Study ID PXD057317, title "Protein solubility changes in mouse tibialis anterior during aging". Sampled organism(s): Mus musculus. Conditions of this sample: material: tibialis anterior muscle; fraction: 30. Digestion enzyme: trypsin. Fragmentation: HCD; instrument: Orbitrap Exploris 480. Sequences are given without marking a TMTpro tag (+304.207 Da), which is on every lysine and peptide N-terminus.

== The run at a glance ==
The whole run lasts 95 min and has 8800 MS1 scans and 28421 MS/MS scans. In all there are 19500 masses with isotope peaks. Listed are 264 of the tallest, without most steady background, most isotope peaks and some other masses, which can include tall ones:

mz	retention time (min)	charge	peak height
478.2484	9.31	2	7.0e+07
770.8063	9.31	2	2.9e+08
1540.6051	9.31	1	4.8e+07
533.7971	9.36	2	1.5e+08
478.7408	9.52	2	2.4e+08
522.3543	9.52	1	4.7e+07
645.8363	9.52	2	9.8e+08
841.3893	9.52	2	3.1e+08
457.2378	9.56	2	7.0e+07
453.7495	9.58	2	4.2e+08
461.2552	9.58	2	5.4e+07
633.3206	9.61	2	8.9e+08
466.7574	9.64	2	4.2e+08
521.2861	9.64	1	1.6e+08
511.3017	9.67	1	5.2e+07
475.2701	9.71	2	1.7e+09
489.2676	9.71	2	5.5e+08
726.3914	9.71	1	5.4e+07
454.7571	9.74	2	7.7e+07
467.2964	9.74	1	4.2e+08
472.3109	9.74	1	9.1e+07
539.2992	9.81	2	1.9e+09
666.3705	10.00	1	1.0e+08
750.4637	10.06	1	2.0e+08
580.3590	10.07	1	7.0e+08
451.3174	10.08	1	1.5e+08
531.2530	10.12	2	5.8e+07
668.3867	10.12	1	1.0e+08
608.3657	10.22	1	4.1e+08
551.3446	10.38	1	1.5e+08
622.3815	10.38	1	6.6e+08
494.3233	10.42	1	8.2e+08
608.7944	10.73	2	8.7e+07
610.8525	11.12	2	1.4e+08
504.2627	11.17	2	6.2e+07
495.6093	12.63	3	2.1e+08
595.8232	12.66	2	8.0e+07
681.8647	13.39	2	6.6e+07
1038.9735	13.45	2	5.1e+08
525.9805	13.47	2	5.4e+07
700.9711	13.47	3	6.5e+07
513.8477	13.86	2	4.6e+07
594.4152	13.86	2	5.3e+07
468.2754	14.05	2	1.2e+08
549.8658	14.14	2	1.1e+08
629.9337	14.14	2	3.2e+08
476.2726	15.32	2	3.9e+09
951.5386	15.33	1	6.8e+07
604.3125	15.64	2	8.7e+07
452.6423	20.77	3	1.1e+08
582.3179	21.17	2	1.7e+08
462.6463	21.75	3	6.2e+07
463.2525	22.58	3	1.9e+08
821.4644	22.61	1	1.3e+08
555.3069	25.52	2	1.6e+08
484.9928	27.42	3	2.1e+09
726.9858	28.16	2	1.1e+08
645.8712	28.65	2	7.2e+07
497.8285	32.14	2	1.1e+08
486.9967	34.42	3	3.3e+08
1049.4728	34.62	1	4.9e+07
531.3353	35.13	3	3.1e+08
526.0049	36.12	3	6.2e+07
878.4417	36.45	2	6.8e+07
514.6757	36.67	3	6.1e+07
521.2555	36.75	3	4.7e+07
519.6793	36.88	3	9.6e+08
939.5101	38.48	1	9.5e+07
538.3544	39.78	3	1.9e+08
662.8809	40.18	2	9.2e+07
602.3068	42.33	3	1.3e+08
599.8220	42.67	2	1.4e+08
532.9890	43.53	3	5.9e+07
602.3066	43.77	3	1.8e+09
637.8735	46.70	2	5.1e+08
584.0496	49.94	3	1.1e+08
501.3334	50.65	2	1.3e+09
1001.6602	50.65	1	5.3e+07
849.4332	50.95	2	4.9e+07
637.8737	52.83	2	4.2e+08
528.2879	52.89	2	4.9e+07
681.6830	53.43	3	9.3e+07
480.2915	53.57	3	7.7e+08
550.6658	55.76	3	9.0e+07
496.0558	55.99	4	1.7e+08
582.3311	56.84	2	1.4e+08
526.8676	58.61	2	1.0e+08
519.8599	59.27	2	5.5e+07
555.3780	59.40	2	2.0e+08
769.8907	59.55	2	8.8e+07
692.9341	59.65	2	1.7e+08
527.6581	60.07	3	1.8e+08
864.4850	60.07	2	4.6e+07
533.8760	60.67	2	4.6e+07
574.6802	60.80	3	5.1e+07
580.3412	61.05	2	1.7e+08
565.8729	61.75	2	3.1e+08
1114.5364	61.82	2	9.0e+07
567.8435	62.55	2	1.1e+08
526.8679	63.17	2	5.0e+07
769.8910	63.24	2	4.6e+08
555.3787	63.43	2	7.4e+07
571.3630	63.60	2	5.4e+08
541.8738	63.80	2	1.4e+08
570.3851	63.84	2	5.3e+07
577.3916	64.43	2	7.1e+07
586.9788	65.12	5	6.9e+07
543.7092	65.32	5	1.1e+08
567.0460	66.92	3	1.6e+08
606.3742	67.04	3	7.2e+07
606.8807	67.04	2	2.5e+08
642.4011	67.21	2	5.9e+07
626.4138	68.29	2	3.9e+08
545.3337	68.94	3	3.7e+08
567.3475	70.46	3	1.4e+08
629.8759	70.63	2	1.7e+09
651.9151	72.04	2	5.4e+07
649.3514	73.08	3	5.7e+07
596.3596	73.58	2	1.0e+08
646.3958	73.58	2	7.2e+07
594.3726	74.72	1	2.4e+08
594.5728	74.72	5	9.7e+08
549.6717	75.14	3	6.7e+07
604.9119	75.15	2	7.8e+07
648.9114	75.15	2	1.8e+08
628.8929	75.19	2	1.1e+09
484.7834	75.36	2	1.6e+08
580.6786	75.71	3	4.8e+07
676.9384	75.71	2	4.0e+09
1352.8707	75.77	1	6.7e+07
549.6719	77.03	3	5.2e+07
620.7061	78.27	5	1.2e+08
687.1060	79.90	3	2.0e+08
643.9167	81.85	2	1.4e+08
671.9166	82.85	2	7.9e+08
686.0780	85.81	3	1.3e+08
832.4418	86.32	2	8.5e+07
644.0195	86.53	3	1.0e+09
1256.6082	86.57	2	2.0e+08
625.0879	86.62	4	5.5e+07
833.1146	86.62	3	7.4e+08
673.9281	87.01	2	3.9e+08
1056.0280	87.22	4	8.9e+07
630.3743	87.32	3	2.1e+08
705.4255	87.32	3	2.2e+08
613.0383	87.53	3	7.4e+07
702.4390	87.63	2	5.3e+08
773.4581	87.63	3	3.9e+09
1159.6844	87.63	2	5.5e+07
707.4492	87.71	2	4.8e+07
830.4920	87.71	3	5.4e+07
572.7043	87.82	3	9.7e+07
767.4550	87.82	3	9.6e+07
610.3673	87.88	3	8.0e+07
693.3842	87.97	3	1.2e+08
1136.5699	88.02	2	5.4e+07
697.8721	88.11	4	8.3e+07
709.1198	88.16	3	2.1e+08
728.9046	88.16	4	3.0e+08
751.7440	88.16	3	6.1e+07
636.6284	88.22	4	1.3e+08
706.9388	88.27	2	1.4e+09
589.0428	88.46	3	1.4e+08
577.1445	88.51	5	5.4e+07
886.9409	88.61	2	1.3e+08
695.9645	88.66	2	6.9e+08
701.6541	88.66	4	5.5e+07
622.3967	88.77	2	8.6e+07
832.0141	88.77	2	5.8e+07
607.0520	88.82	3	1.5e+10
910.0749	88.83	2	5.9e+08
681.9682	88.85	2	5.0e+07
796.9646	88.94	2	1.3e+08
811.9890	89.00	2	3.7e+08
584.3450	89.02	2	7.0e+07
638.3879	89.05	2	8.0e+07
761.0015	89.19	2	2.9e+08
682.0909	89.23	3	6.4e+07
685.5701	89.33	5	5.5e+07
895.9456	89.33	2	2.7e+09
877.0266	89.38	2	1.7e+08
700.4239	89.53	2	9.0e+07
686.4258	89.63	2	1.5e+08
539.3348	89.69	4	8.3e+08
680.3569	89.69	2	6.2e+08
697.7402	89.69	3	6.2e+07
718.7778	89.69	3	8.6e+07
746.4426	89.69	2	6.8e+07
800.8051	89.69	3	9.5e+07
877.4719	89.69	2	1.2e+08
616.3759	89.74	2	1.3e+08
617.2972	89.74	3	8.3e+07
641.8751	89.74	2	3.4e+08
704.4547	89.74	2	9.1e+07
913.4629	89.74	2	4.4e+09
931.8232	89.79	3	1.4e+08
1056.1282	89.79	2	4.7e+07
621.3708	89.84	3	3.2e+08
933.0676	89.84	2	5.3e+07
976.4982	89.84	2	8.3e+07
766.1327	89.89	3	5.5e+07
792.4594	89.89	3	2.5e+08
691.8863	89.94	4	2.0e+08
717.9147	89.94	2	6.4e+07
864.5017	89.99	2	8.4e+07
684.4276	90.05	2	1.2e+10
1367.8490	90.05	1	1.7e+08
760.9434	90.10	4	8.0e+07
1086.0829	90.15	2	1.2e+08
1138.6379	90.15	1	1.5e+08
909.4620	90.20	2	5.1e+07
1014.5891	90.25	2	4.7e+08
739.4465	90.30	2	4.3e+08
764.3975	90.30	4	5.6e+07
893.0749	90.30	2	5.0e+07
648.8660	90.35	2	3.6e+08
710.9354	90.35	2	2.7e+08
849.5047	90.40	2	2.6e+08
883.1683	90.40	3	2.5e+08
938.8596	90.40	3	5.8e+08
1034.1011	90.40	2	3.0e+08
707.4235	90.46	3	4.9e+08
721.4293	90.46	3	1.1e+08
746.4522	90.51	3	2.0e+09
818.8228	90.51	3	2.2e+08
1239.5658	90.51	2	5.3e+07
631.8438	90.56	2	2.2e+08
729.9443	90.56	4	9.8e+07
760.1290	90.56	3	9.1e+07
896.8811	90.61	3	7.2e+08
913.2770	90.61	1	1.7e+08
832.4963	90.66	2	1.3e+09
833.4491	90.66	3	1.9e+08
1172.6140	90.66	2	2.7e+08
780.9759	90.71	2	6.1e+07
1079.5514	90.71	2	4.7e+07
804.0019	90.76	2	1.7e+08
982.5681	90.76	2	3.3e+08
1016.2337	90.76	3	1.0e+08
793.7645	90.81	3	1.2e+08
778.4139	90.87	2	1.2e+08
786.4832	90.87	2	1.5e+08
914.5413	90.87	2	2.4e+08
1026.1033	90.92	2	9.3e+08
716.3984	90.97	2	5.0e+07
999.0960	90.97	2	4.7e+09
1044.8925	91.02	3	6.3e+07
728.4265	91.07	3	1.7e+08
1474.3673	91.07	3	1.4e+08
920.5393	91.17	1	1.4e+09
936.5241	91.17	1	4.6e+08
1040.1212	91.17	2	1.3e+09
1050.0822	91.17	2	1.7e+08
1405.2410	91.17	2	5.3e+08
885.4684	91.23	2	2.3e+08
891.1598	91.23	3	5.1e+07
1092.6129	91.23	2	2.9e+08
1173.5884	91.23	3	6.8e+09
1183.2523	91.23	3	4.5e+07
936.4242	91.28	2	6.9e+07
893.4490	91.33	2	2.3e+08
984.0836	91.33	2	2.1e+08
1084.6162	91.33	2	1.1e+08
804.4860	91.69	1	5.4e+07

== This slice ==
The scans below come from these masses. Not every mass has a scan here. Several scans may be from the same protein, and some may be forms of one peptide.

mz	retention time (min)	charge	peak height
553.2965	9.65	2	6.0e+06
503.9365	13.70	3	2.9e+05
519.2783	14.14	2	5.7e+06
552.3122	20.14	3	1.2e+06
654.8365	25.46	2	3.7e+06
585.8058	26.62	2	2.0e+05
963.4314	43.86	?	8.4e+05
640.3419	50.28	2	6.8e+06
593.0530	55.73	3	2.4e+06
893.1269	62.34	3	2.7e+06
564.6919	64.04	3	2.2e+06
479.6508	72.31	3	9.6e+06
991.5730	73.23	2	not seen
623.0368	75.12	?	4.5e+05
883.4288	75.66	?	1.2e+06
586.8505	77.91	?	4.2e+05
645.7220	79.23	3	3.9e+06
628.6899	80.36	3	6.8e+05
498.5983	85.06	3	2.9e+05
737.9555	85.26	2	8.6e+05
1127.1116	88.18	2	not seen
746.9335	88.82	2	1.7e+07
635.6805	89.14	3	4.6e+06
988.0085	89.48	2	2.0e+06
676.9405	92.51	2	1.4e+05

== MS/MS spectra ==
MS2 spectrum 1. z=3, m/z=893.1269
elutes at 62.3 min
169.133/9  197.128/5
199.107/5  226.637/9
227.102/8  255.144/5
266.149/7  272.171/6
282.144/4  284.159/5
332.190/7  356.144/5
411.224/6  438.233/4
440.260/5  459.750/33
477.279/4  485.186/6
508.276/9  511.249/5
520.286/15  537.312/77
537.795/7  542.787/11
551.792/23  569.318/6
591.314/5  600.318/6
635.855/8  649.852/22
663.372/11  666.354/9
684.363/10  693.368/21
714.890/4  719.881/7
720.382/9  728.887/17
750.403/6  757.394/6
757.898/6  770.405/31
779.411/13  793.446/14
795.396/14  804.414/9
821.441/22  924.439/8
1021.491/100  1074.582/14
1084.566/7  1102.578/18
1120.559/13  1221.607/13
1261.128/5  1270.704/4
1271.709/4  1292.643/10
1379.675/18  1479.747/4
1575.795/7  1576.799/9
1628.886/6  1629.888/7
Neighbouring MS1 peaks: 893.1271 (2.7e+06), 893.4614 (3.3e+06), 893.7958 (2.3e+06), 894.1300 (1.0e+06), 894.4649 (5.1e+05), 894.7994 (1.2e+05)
What each peak is: y2 +PR at 272.171 | y4 +PA at 440.260 | y5 +P at 537.312 | y6 +E at 666.354 | y7 +E at 795.396 | y8 +E at 924.439 | y9 +P at 1021.491 | y9++ at 511.249 | y10 +V at 1120.559 | y11 +T at 1221.607 | y12 +A at 1292.643 | y13 +S at 1379.675 | y15 +PV at 1575.795 | b3 +RSD at 663.372 | b3++ at 332.190 | b4 +S at 750.403 | b5 +A at 821.441 | b5++ at 411.224 | b6++ +P at 459.750 | b7++ +P at 508.276 | b8 +S at 1102.578 | b8++ at 551.792 | b9++ +P at 600.318 | b10++ +V at 649.852 | b11++ +S at 693.368 | b12++ +A at 728.887 | b13++ +T at 779.411 | y2-NH3 at 255.144 | y5-NH3 at 520.286 | b5-NH3 at 804.414 | b8-H2O at 1084.566 | b8-H2O++ at 542.787 | b9-H2O++ at 591.314 | b11-H2O++ at 684.363 | b12-H2O++ at 719.881 | b13-H2O++ at 770.405 | a5 at 793.446 | a8 at 1074.582 | int PV-CO at 169.133 | int PV at 197.128 | int PE-CO at 199.107 | int PE at 227.102 | int APP at 266.149 | int PPS at 282.144 | int SPV at 284.159 | int PEE at 356.144 | int PEEE at 485.186 | b12-H2O++ isotope at 720.382 | y15 isotope at 1576.799
Potential peptides:
#1 RSDSAPPSPVSATVPEEEPPAPR [99%]
From: Junctophilin-2 (Jph2, Q9ET78)

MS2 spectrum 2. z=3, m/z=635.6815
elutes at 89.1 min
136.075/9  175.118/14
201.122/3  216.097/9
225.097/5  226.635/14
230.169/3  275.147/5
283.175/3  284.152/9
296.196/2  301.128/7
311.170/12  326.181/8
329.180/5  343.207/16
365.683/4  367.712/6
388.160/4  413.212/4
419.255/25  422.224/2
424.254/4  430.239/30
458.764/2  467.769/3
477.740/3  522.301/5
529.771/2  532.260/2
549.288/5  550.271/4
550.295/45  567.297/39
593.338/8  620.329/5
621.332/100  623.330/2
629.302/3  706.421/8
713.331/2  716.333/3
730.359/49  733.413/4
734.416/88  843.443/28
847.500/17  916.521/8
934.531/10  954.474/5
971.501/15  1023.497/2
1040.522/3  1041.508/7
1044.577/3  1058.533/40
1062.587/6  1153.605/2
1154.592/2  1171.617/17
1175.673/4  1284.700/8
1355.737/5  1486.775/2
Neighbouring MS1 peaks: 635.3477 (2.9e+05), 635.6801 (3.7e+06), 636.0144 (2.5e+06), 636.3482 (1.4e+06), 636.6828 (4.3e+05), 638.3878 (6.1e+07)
What each peak is: y1 +R at 175.118 | y3 +PA at 343.207 | y4 +S at 430.239 | y5 +H at 567.297 | y5++ at 284.152 | y6 +Y at 730.359 | y6++ at 365.683 | y7 +L at 843.443 | y7++ at 422.224 | y8 +Q at 971.501 | y9 +S at 1058.533 | y9++ at 529.771 | y10 +L at 1171.617 | y11 +L at 1284.700 | y12 +A at 1355.737 | y13 +M at 1486.775 | b1 +N at 419.255 | b2 +M at 550.295 | b3 +A at 621.332 | b4 +L at 734.416 | b5 +L at 847.500 | b6 +S at 934.531 | b7 +Q at 1062.587 | b8 +L at 1175.673 | y3-NH3 at 326.181 | y4-NH3 at 413.212 | y5-H2O at 549.288 | y5-NH3 at 550.271 | y5-H2O++ at 275.147 | y6-NH3 at 713.331 | y8-NH3 at 954.474 | y8-NH3++ at 477.740 | y9-H2O at 1040.522 | y9-NH3 at 1041.508 | y10-H2O at 1153.605 | y10-NH3 at 1154.592 | b6-H2O at 916.521 | b7-H2O at 1044.577 | a2 at 522.301 | a3 at 593.338 | a4 at 706.421 | int LS at 201.122 | int SQ at 216.097 | int HS at 225.097 | int YH at 301.128 | int LSQ-H2O at 311.170 | int LSQ at 329.180 | int YHS at 388.160 | imm Y at 136.075
Potential peptides:
#1 NMALLSQLYHSPAR [99%]
From: ELAV-like protein 1 (Elavl1, P70372)

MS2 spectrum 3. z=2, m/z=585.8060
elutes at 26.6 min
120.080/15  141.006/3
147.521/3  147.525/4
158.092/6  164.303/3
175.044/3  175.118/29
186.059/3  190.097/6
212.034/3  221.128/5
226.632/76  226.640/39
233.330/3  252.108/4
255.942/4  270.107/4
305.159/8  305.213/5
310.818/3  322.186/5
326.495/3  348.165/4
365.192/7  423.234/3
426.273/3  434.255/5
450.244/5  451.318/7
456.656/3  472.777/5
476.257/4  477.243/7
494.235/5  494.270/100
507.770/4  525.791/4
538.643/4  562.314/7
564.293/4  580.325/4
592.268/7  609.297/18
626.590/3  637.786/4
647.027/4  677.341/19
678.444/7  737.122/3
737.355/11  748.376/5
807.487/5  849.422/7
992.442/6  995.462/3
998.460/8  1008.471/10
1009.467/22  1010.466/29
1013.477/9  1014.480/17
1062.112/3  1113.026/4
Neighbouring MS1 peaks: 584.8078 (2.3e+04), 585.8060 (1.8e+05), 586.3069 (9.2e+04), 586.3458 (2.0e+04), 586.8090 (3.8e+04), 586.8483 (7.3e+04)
What each peak is: y1 +R at 175.118 | y2 +F at 322.186 | y3 +T at 423.234 | y4 +A at 494.270 | y5 +D at 609.297 | y7 +GA at 737.355 | b1 +E at 434.255 | b3 +GA at 562.314 | b4 +D at 677.341 | b5 +A at 748.376 | b6 +T at 849.422 | y1-NH3 at 158.092 | y2-NH3 at 305.159 | y4-H2O at 476.257 | y4-NH3 at 477.243 | y5-NH3 at 592.268 | imm F at 120.080 | cleaved tag at 305.213
Potential peptides:
#1 EGADATFR [99%]
From: Obscurin (Obscn, A2AAJ9)

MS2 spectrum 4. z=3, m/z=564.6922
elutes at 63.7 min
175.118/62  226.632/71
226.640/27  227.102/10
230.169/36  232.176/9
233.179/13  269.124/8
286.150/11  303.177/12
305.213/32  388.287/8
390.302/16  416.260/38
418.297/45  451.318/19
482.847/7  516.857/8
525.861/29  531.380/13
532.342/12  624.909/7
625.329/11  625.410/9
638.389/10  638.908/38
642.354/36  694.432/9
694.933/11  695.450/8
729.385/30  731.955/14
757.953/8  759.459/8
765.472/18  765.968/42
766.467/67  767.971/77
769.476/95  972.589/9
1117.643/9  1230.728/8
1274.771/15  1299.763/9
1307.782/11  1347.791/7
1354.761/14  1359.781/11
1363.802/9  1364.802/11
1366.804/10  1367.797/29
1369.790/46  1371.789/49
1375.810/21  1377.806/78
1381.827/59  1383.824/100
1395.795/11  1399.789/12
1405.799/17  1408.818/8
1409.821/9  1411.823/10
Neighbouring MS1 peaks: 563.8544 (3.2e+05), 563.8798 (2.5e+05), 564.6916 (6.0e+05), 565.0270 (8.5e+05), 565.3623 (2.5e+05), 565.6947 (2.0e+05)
What each peak is: y1 +R at 175.118 | y2 +Q at 303.177 | y3 +I at 416.260 | y5 +PE at 642.354 | y6 +S at 729.385 | y8 +LK at 1274.771 | b1 +I at 418.297 | b2 +L at 531.380 | b4++ +KS at 525.861 | b6++ +PE at 638.908 | b7++ +I at 695.450 | y2-NH3 at 286.150 | y5-NH3 at 625.329 | b4-H2O++ at 516.857 | a1 at 390.302 | cleaved tag at 305.213
Potential peptides:
#1 ILKSPEIQR [99%]
From: Large ribosomal subunit protein uL4 (Rpl4, Q9D8E6)

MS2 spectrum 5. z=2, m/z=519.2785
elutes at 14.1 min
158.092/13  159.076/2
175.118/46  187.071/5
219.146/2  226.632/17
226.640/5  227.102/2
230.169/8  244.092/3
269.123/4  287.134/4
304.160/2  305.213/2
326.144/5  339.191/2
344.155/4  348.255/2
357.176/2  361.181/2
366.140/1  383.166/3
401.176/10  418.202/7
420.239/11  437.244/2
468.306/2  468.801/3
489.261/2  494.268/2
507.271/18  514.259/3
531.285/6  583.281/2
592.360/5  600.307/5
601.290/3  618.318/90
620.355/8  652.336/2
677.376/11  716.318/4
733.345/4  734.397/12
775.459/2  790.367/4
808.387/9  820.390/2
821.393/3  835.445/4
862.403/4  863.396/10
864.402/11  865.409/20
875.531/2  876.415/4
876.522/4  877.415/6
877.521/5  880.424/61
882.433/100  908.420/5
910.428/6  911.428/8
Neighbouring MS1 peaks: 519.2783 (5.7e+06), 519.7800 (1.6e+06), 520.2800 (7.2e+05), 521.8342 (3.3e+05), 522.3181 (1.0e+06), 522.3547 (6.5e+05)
What each peak is: y1 +R at 175.118 | y2 +E at 304.160 | y3 +G at 361.181 | y4 +G at 418.202 | y5 +L at 531.285 | y6 +S at 618.318 | b1 +D at 420.239 | b2 +S at 507.271 | b3 +L at 620.355 | b4 +G at 677.376 | b5 +G at 734.397 | y1-NH3 at 158.092 | y2-NH3 at 287.134 | y3-NH3 at 344.155 | y4-NH3 at 401.176 | y5-NH3 at 514.259 | y6-H2O at 600.307 | y6-NH3 at 601.290 | b2-H2O at 489.261 | a3 at 592.360 | int GE-CO at 159.076 | int GE at 187.071 | int GGE at 244.092 | int LGGE at 357.176 | cleaved tag at 305.213
Potential peptides:
#1 DSLGGER [99%]
From: EH domain-binding protein 1-like protein 1 (Ehbp1l1, Q99MS7)

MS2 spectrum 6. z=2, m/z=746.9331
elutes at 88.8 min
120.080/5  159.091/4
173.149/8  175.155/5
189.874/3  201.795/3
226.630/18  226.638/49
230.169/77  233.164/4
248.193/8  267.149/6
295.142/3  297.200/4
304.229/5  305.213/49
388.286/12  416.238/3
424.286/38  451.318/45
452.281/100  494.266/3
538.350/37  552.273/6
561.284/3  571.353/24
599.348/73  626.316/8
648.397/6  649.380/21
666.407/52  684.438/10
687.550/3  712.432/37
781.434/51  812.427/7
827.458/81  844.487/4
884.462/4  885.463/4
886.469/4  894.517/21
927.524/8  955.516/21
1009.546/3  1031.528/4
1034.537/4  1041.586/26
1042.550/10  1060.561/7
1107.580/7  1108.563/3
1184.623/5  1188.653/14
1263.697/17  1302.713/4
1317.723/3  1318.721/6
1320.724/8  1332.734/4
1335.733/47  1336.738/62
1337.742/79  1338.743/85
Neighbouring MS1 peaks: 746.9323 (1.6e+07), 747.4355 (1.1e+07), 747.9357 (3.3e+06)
What each peak is: y1 +K at 451.318 | y2 +S at 538.350 | y3 +Q at 666.407 | y4 +D at 781.434 | y5 +I at 894.517 | y6 +F at 1041.586 | b1 +F at 452.281 | b2 +F at 599.348 | b3 +I at 712.432 | b4 +D at 827.458 | b5 +Q at 955.516 | b6 +S at 1042.550 | y3-H2O at 648.397 | y3-NH3 at 649.380 | a1 at 424.286 | a2 at 571.353 | a3 at 684.438 | a5 at 927.524 | imm F at 120.080 | cleaved tag at 305.213
Potential peptides:
#1 FFIDQSK [99%]
From: Heat shock protein 75 kDa, mitochondrial (Trap1, Q9CQN1)

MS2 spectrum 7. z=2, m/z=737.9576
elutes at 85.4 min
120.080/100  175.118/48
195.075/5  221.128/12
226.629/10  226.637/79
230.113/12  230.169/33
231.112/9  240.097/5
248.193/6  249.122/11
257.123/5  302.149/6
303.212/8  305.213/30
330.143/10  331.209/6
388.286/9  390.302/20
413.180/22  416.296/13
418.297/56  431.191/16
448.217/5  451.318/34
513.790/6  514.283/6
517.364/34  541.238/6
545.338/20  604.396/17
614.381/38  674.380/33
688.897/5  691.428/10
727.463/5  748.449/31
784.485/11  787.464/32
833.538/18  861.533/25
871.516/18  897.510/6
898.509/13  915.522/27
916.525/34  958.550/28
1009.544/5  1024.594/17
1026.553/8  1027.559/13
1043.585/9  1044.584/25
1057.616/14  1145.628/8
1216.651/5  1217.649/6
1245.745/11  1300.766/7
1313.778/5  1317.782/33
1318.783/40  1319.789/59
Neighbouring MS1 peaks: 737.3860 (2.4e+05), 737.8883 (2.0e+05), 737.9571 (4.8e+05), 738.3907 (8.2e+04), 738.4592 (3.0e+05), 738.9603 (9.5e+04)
What each peak is: y1 +K at 451.318 | y2 +Y at 614.381 | y3 +I at 727.463 | y4 +G at 784.485 | y5 +S at 871.516 | y6 +S at 958.550 | y7 +V at 1057.616 | b1 +L at 418.297 | b2 +V at 517.364 | b3 +S at 604.396 | b4 +S at 691.428 | b5 +G at 748.449 | b6 +I at 861.533 | b7 +Y at 1024.594 | a1 at 390.302 | a6 at 833.538 | cleaved tag at 305.213
Potential peptides:
#1 LVSSGIYK [99%]
From: Anoctamin-6 (Ano6, Q6P9J9)

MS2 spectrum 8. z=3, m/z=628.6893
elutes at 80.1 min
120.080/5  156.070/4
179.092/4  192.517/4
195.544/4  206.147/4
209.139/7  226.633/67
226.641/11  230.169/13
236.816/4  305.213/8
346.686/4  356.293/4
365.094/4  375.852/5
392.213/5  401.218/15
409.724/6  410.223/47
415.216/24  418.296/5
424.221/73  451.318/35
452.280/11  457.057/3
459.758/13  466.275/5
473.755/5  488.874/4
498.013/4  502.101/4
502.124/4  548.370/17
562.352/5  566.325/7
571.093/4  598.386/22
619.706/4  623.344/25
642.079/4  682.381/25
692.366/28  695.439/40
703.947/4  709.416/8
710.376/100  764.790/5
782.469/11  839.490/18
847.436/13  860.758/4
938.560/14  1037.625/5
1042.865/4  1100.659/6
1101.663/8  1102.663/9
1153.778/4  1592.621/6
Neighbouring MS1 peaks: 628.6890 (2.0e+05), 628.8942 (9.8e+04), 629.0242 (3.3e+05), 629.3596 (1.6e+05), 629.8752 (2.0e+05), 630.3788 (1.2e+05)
What each peak is: y1 +K at 451.318 | y2 +F at 598.386 | y3 +P at 695.439 | y4 +S at 782.469 | y5 +G at 839.490 | y6 +V at 938.560 | y7 +V at 1037.625 | b1 +F at 452.280 | b2 +N at 566.325 | b3 +G at 623.344 | b4 +S at 710.376 | b5 +H at 847.436 | b5++ at 424.221 | b6++ +V at 473.755 | b4-H2O at 692.366 | b5-H2O++ at 415.216 | a4 at 682.381 | imm F at 120.080 | cleaved tag at 305.213
Potential peptides:
#1 FNGSHVVGSPFK [99%]
From: Filamin-B (Flnb, Q80X90)

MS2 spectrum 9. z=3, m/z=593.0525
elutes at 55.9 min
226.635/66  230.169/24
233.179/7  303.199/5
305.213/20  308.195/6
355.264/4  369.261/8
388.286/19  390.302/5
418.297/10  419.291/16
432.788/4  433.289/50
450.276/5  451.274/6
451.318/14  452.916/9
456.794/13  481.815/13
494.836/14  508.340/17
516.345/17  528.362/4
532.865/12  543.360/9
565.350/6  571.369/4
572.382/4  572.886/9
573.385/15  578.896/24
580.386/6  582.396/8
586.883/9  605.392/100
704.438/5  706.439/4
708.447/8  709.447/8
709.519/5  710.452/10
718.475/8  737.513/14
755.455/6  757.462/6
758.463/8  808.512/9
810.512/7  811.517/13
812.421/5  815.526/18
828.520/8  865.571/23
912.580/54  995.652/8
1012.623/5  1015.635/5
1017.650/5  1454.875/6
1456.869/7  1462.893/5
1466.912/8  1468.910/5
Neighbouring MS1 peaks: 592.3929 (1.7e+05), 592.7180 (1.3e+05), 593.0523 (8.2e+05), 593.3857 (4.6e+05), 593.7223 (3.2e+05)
What each peak is: y1 +K at 451.318 | y2 +G at 508.340 | y3 +P at 605.392 | y3++ at 303.199 | y4 +L at 718.475 | y5 +P at 815.526 | y6 +P at 912.580 | y6++ at 456.794 | b1 +K at 737.513 | b1++ at 369.261 | b2 +Q at 865.571 | b2++ at 433.289 | b3++ +P at 481.815 | b5++ +PL at 586.883 | a1 at 709.519 | int PPL at 308.195 | cleaved tag at 305.213
Potential peptides:
#1 KQPPLPGK [99%]
From: Complement decay-accelerating factor, GPI-anchored (Cd55, Q61475)

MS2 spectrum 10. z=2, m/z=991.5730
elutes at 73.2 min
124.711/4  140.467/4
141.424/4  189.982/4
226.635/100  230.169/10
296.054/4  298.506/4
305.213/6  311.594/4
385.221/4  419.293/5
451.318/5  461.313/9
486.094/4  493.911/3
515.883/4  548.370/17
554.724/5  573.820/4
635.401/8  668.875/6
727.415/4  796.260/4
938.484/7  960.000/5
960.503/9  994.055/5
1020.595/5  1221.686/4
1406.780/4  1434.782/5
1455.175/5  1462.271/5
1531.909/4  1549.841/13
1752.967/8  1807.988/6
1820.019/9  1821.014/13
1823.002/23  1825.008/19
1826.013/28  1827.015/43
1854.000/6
What each peak is: y1 +K at 451.318 | y2 +P at 548.370 | y3 +S at 635.401 | b1 +R at 461.313 | b5 at 1020.595 | b10 at 1434.782 | y10-H2O at 1406.780 | b3-NH3 at 727.415 | cleaved tag at 305.213
Potential peptides:
#1 RPWYIQGAASPK [90%]
From: Voltage-dependent calcium channel subunit alpha-2/delta-1 (Cacna2d1, O08532)

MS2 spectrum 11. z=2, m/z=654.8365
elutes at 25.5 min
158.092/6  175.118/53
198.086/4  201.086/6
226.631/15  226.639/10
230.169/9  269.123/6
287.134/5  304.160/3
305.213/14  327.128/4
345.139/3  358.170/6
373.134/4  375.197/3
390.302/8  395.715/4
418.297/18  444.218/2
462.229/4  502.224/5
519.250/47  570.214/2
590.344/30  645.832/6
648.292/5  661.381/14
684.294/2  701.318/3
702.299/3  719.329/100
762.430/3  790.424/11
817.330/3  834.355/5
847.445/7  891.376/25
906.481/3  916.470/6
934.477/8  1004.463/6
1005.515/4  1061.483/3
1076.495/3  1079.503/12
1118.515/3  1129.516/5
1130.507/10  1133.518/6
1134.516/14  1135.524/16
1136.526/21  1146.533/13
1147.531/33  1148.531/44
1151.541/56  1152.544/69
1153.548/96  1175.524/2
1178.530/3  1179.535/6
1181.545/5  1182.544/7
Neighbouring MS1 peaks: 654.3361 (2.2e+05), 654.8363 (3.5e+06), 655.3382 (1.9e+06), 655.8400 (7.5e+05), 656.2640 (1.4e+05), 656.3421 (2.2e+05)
What each peak is: y1 +R at 175.118 | y2 +E at 304.160 | y3 +A at 375.197 | y4 +S at 462.229 | y5 +G at 519.250 | y6 +E at 648.292 | y7 +A at 719.329 | y8 +D at 834.355 | y9 +G at 891.376 | b1 +I at 418.297 | b3 +GD at 590.344 | b4 +A at 661.381 | b5 +E at 790.424 | b6 +G at 847.445 | b7 +S at 934.477 | b8 +A at 1005.515 | y1-NH3 at 158.092 | y2-NH3 at 287.134 | y3-NH3 at 358.170 | y4-H2O at 444.218 | y5-NH3 at 502.224 | y7-H2O at 701.318 | y7-NH3 at 702.299 | y8-NH3 at 817.330 | b7-H2O at 916.470 | a1 at 390.302 | a5 at 762.430 | a7 at 906.481 | precursor-H2O++ at 645.832 | int AE at 201.086 | int AEGS at 345.139 | int GDAE at 373.134 | cleaved tag at 305.213
Potential peptides:
#1 IGDAEGSAER [99%]
From: F-box only protein 40 (Fbxo40, P62932)

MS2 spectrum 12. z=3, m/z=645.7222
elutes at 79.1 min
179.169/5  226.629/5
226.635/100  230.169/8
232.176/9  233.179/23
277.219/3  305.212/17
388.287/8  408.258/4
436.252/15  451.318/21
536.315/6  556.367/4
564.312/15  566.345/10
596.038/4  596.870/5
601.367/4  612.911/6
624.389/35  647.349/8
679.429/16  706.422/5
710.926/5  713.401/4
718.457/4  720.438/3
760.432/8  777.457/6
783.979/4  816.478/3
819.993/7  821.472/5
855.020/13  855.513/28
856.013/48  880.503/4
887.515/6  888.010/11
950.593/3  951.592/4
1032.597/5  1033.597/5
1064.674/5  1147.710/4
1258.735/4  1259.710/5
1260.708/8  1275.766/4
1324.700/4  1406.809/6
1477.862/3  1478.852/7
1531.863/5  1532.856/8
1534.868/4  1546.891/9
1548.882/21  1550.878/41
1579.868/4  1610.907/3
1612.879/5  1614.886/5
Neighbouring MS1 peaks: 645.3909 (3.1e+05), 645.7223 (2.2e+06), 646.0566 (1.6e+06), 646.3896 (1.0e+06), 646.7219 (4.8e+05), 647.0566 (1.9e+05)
What each peak is: y1 +K at 451.318 | y2 +D at 566.345 | y3 +L at 679.429 | y4++ +K at 556.367 | y5++ +L at 612.911 | b1 +M at 436.252 | b2 +Q at 564.312 | b3-CH4SO at 647.349 | b4-CH4SO at 760.432 | a1 at 408.258 | a2 at 536.315 | precursor-CH4SO+++ at 624.389 | cleaved tag at 305.212
Potential peptides:
#1 MQM[Oxidation]LKLDK [90%]
From: Tropomyosin alpha-1 chain (Tpm1, P58771) (or a close relative)

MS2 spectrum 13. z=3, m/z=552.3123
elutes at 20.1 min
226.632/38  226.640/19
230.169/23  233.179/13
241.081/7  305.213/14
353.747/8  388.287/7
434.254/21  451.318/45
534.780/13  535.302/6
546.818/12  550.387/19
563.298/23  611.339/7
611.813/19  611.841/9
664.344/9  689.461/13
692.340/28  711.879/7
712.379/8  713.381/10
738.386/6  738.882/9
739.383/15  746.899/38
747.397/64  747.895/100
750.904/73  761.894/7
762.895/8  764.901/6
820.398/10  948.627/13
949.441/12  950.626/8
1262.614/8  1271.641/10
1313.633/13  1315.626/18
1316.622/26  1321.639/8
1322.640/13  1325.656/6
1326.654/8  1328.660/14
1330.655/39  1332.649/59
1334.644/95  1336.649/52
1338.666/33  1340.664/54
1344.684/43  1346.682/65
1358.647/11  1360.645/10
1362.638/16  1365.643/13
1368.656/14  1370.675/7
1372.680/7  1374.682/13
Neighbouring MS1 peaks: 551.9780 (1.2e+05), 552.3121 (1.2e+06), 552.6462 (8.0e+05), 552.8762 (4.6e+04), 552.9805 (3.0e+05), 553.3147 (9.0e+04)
What each peak is: y1 +K at 451.318 | y2 +V at 550.387 | y3++ +R at 353.747 | y6++ +EQE at 546.818 | y7++ +E at 611.339 | b1 +E at 434.254 | b2 +E at 563.298 | b3 +E at 692.340 | b4 +Q at 820.398 | b5 +E at 949.441 | y3-NH3 at 689.461 | a2 at 535.302 | a3 at 664.344 | cleaved tag at 305.213 | y7++ isotope at 611.841
Potential peptides:
#1 EEEQERVK [99%]
From: Obscurin (Obscn, A2AAJ9)

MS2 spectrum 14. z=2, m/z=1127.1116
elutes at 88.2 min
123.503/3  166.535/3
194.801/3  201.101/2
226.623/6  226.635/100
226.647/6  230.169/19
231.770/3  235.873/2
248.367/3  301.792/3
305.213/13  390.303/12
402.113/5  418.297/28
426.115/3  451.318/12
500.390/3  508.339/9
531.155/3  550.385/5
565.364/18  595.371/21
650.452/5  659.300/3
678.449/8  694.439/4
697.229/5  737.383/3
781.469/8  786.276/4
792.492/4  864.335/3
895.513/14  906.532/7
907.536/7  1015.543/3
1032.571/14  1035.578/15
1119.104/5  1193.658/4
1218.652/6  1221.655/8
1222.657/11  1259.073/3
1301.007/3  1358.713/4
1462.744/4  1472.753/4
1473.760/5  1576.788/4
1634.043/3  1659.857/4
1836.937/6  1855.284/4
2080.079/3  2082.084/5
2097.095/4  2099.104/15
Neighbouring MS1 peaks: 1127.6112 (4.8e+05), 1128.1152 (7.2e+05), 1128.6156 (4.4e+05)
What each peak is: y1 +K at 451.318 | y2 +G at 508.339 | y3 +S at 595.371 | y4 +V at 694.439 | y5 +S at 781.469 | y6 +N at 895.513 | y7 +H at 1032.571 | y8 +W at 1218.652 | b1 +I at 418.297 | b2 +F at 565.364 | b3 +I at 678.449 | b4 +N at 792.492 | b5 +N at 906.532 | b6 +E at 1035.578 | b7 +W at 1221.655 | b8 +H at 1358.713 | b9 +N at 1472.753 | y7-NH3 at 1015.543 | a1 at 390.303 | a3 at 650.452 | a7 at 1193.658 | cleaved tag at 305.213 | b5 isotope at 907.536 | b7 isotope at 1222.657 | b9 isotope at 1473.760
Potential peptides:
#1 IFINNEWHNSVSGK [99%]
From: Aldehyde dehydrogenase 1A1 (Aldh1a1, P24549)

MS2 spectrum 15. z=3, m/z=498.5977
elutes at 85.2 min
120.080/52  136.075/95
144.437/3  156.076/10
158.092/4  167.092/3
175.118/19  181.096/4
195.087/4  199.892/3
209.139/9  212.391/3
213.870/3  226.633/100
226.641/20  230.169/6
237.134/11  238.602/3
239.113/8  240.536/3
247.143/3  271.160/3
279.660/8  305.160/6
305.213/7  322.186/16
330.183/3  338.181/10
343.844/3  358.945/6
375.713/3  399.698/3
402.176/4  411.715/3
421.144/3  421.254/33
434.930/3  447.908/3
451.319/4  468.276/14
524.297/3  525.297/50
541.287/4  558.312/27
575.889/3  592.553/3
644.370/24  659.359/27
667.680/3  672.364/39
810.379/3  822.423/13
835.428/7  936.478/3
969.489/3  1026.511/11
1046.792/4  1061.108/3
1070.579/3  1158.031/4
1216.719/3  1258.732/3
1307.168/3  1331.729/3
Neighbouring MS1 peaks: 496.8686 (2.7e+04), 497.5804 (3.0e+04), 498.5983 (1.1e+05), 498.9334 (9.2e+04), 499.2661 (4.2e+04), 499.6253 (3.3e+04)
What each peak is: y1 +R at 175.118 | y2 +F at 322.186 | y3 +V at 421.254 | y4 +H at 558.312 | y4++ at 279.660 | y5 +T at 659.359 | y5++ at 330.183 | y6 +Y at 822.423 | y6++ at 411.715 | y7 +F at 969.489 | y8 +G at 1026.511 | b1 +Y at 468.276 | b2 +G at 525.297 | b3 +F at 672.364 | b4 +Y at 835.428 | b5 +T at 936.478 | y1-NH3 at 158.092 | y2-NH3 at 305.160 | y4-NH3 at 541.287 | a3 at 644.370 | int HV-CO at 209.139 | int HV at 237.134 | int TH at 239.113 | int VF at 247.143 | int THV at 338.181 | int YTH at 402.176 | imm F at 120.080 | imm Y at 136.075 | cleaved tag at 305.213
Potential peptides:
#1 YGFYTHVFR [99%]
From: Prothrombin (F2, P19221)

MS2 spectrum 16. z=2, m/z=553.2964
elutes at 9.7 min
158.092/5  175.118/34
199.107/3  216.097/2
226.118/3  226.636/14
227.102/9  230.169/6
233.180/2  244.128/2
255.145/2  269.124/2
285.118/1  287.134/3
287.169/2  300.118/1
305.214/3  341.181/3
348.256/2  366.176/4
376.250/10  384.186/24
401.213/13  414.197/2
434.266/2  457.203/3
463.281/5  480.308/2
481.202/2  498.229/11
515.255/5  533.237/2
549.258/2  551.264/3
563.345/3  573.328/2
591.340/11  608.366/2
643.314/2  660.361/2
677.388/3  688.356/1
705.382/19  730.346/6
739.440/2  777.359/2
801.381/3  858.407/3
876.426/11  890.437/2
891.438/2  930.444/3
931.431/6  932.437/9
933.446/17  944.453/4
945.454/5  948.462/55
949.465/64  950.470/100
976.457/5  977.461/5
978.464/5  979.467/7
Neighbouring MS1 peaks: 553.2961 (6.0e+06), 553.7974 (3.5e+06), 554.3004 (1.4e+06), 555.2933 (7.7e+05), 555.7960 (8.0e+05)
What each peak is: y1 +R at 175.118 | y3 +PE at 401.213 | y4 +N at 515.255 | y5 +Q at 643.314 | y6 +S at 730.346 | b1 +A at 376.250 | b2 +S at 463.281 | b3 +Q at 591.340 | b4 +N at 705.382 | y1-NH3 at 158.092 | y2-NH3 at 287.134 | y3-NH3 at 384.186 | y4-NH3 at 498.229 | b3-H2O at 573.328 | b4-NH3 at 688.356 | a1 at 348.256 | a3 at 563.345 | a4 at 677.388 | cleaved tag at 305.214
Potential peptides:
#1 ASQNPER [99%]
From: Large ribosomal subunit protein mL39 (Mrpl39, Q9JKF7)

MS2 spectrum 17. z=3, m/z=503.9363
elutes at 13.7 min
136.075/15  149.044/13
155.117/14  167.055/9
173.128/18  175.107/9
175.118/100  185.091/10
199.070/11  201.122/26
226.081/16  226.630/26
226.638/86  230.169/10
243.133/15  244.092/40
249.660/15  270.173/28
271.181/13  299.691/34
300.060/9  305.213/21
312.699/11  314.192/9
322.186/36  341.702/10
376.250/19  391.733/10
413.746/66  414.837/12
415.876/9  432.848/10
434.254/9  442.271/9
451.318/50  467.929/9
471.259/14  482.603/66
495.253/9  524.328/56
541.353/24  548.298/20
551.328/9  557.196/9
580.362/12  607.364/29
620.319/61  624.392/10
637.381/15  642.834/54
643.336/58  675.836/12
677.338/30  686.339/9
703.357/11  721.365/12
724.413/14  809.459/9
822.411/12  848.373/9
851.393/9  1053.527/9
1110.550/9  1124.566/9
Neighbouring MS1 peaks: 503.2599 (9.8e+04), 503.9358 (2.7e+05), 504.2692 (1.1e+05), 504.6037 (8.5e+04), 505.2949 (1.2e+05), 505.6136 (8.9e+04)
What each peak is: y1 +R at 175.118 | y4 +PIR at 541.353 | y4++ at 271.181 | b1 +A at 376.250 | b3 +ED at 620.319 | b4 +T at 721.365 | b5 +T at 822.411 | y2-NH3 at 314.192 | y4-NH3 at 524.328 | y5-CH4SO at 624.392 | b4-H2O at 703.357 | precursor-CH4SO+++ at 482.603 | cleaved tag at 305.213
Potential peptides:
#1 AEDTTM[Oxidation]PIRR [80%]
#2 anything else [20%]
From: Heterochromatin protein 1-binding protein 3 (Hp1bp3, Q3TEA8), if the peptide is right

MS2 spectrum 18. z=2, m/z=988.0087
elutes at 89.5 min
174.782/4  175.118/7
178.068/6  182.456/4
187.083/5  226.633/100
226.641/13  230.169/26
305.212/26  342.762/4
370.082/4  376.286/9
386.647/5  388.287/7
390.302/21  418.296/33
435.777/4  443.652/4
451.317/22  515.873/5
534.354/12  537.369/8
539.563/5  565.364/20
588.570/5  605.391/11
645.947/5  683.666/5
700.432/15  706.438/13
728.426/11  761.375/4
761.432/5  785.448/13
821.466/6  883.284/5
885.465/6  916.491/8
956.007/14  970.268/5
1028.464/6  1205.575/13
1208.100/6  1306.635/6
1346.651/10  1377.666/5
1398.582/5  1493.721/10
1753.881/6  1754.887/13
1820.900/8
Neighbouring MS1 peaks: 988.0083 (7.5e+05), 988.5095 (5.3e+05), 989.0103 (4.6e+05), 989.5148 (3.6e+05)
What each peak is: y1 +K at 451.317 | y5 at 885.465 | b1 +L at 418.296 | b2 +F at 565.364 | b3 +Y at 728.426 | b4 +G at 785.448 | b5 +M at 916.491 | b8 +SSD at 1205.575 | b9 +T at 1306.635 | b10 +A at 1377.666 | y2-CH4SO at 534.354 | y3-CH4SO at 605.391 | y4-CH4SO at 706.438 | y5-CH4SO at 821.466 | y10-CH4SO at 1346.651 | y11-CH4SO at 1493.721 | a1 at 390.302 | a2 at 537.369 | a3 at 700.432 | precursor-CH4SO++ at 956.007 | cleaved tag at 305.212
Potential peptides:
#1 LFYGMSSDTAM[Oxidation]K [99%]
From: GMP reductase 1 (Gmpr, Q9DCZ1)

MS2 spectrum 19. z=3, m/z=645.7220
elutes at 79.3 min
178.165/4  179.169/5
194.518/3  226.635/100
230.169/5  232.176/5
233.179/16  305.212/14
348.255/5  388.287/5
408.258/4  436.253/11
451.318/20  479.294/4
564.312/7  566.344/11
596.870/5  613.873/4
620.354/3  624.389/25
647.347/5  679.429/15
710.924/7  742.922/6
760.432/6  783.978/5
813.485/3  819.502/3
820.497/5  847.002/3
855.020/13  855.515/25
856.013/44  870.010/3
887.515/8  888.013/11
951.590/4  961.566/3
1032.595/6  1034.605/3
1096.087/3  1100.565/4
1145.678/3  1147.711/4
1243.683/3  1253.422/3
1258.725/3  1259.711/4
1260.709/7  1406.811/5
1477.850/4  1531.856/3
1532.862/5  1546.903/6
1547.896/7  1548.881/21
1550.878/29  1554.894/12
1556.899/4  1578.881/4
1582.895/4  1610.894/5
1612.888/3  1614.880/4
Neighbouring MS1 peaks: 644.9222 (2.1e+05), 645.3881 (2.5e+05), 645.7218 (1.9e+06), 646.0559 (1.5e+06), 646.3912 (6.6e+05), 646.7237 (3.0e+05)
Same precursor as scan 12 and at about the same time. Recurring here: scan 12's b1, b2, y1, y2 and y3.
What each peak is: y1 +K at 451.318 | y2 +D at 566.344 | y3 +L at 679.429 | b1 +M at 436.253 | b2 +Q at 564.312 | b7++ at 742.922 | b3-CH4SO at 647.347 | b4-CH4SO at 760.432 | b5-NH3++ at 620.354 | a1 at 408.258 | precursor-CH4SO+++ at 624.389 | cleaved tag at 305.212
Potential peptides:
#1 MQM[Oxidation]LKLDK [90%]
From: Tropomyosin alpha-1 chain (Tpm1, P58771) (or a close relative)

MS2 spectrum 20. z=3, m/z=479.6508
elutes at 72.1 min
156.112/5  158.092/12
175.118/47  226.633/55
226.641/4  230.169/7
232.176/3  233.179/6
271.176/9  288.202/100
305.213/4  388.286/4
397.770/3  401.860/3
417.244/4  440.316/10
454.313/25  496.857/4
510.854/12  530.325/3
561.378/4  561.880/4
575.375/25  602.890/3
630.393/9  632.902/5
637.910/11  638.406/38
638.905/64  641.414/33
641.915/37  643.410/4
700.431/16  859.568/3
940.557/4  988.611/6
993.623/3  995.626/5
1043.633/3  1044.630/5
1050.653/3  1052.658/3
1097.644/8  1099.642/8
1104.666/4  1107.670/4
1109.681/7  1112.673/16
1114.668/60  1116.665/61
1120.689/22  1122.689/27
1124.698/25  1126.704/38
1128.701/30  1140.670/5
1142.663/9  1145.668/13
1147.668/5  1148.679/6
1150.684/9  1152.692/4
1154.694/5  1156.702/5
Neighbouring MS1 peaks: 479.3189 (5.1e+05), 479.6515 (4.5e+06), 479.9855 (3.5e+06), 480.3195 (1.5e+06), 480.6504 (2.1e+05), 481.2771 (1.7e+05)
What each peak is: y1 +R at 175.118 | y2 +L at 288.202 | y3 +E at 417.244 | y4 +L at 530.325 | y5 +L at 643.410 | y6 +G at 700.431 | b2++ +KG at 397.770 | b3++ +L at 454.313 | b4++ +L at 510.854 | b5++ +E at 575.375 | y1-NH3 at 158.092 | y2-NH3 at 271.176 | cleaved tag at 305.213
Potential peptides:
#1 KGLLELR [99%]
From: Obscurin (Obscn, A2AAJ9)

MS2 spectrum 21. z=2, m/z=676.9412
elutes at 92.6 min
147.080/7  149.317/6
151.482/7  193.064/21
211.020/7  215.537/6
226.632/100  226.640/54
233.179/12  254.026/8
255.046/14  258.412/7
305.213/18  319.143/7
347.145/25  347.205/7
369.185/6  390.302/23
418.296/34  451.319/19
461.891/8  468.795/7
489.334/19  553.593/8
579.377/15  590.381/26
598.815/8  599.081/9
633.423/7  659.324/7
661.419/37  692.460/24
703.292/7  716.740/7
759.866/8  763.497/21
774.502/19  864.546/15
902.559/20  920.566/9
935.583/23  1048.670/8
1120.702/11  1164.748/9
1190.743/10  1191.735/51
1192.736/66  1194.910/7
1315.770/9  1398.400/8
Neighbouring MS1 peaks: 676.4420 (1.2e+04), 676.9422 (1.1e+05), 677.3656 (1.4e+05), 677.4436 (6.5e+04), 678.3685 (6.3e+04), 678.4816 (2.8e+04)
What each peak is: y1 +K at 451.319 | y2 +Q at 579.377 | y3 +L at 692.460 | y4 +A at 763.497 | y5 +T at 864.546 | y6 +A at 935.583 | b1 +L at 418.296 | b2 +A at 489.334 | b3 +T at 590.381 | b4 +A at 661.419 | b5 +L at 774.502 | b6 +Q at 902.559 | a1 at 390.302 | a4 at 633.423 | cleaved tag at 305.213
Potential peptides:
#1 LATALQK [95%]
From: Tropomyosin alpha-1 chain (Tpm1, P58771) (or a close relative)

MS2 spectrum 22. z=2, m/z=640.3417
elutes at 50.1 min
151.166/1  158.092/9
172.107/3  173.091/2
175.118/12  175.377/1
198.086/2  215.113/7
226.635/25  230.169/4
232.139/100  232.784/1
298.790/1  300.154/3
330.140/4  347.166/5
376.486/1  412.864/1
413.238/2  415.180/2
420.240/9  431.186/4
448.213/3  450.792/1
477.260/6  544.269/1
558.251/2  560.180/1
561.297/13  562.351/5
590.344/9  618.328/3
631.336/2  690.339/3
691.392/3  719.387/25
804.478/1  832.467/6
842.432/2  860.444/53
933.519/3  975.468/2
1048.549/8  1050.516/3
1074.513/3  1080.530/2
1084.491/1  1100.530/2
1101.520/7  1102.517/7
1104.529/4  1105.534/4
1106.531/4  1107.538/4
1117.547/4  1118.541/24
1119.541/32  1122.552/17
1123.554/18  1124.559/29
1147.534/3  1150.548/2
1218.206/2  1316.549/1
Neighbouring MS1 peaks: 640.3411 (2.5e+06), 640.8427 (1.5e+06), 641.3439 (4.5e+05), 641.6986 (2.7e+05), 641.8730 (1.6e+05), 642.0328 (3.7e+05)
What each peak is: y1 +R at 175.118 | y2 +G at 232.139 | y3 +D at 347.166 | y4 +T at 448.213 | y5 +L at 561.297 | y6 +E at 690.339 | y8 +GI at 860.444 | b1 +D at 420.240 | b2 +G at 477.260 | b3 +I at 590.344 | b4 +E at 719.387 | b5 +L at 832.467 | b6 +T at 933.519 | b7 +D at 1048.549 | y1-NH3 at 158.092 | y2-NH3 at 215.113 | y3-NH3 at 330.140 | y4-NH3 at 431.186 | y5-NH3 at 544.269 | y8-H2O at 842.432 | a3 at 562.351 | a4 at 691.392 | a5 at 804.478 | precursor-H2O++ at 631.336 | int GIE at 300.154 | int GIEL at 413.238
Potential peptides:
#1 DGIELTDGR [99%]
From: Obscurin (Obscn, A2AAJ9)

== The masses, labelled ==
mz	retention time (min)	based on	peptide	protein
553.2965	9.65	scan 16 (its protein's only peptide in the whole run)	ASQNPER	Mrpl39 (rests on one peptide)
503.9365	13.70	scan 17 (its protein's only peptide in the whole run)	AEDTTM[Oxidation]PIRR (uncertain)	Hp1bp3, if the peptide is right (rests on one peptide)
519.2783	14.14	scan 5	DSLGGER	Ehbp1l1
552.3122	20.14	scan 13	EEEQERVK	Obscn
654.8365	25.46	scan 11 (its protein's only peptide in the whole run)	IGDAEGSAER	Fbxo40 (rests on one peptide)
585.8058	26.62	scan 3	EGADATFR	Obscn
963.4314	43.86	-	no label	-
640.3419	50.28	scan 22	DGIELTDGR	Obscn
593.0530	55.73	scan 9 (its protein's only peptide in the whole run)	KQPPLPGK	Cd55 (rests on one peptide)
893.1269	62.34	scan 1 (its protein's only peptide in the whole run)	RSDSAPPSPVSATVPEEEPPAPR	Jph2 (rests on one peptide)
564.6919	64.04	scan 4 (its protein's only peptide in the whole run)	ILKSPEIQR	Rpl4 (rests on one peptide)
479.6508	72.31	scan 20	KGLLELR	Obscn
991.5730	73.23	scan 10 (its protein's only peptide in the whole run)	RPWYIQGAASPK	Cacna2d1 (rests on one peptide)
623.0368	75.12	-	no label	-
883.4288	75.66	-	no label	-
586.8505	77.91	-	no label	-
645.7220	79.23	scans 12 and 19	MQM[Oxidation]LKLDK	Tpm1 (or a close relative)
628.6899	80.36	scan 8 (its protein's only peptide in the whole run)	FNGSHVVGSPFK	Flnb (rests on one peptide)
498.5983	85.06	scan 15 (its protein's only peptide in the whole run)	YGFYTHVFR	F2 (rests on one peptide)
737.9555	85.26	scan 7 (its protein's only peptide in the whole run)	LVSSGIYK	Ano6 (rests on one peptide)
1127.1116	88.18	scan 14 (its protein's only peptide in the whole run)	IFINNEWHNSVSGK	Aldh1a1 (rests on one peptide)
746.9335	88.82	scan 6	FFIDQSK	Trap1
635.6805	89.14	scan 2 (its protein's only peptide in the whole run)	NMALLSQLYHSPAR	Elavl1 (rests on one peptide)
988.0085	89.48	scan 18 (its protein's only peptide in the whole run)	LFYGMSSDTAM[Oxidation]K	Gmpr (rests on one peptide)
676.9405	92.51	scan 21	LATALQK	Tpm1 (or a close relative)

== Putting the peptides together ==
- Scans 3, 13, 20 and 22: 4 peptides of Obscurin (Obscn, A2AAJ9). These scans cover residues 122-129, 3382-3388, 5883-5891 and 6421-6428 of its 8886 residues.
- Scans 12, 19 and 21: 2 peptides of Tropomyosin alpha-1 chain (Tpm1, P58771). These scans cover residues 8-15 and 106-112 of its 284 residues. Each could also come from a close relative.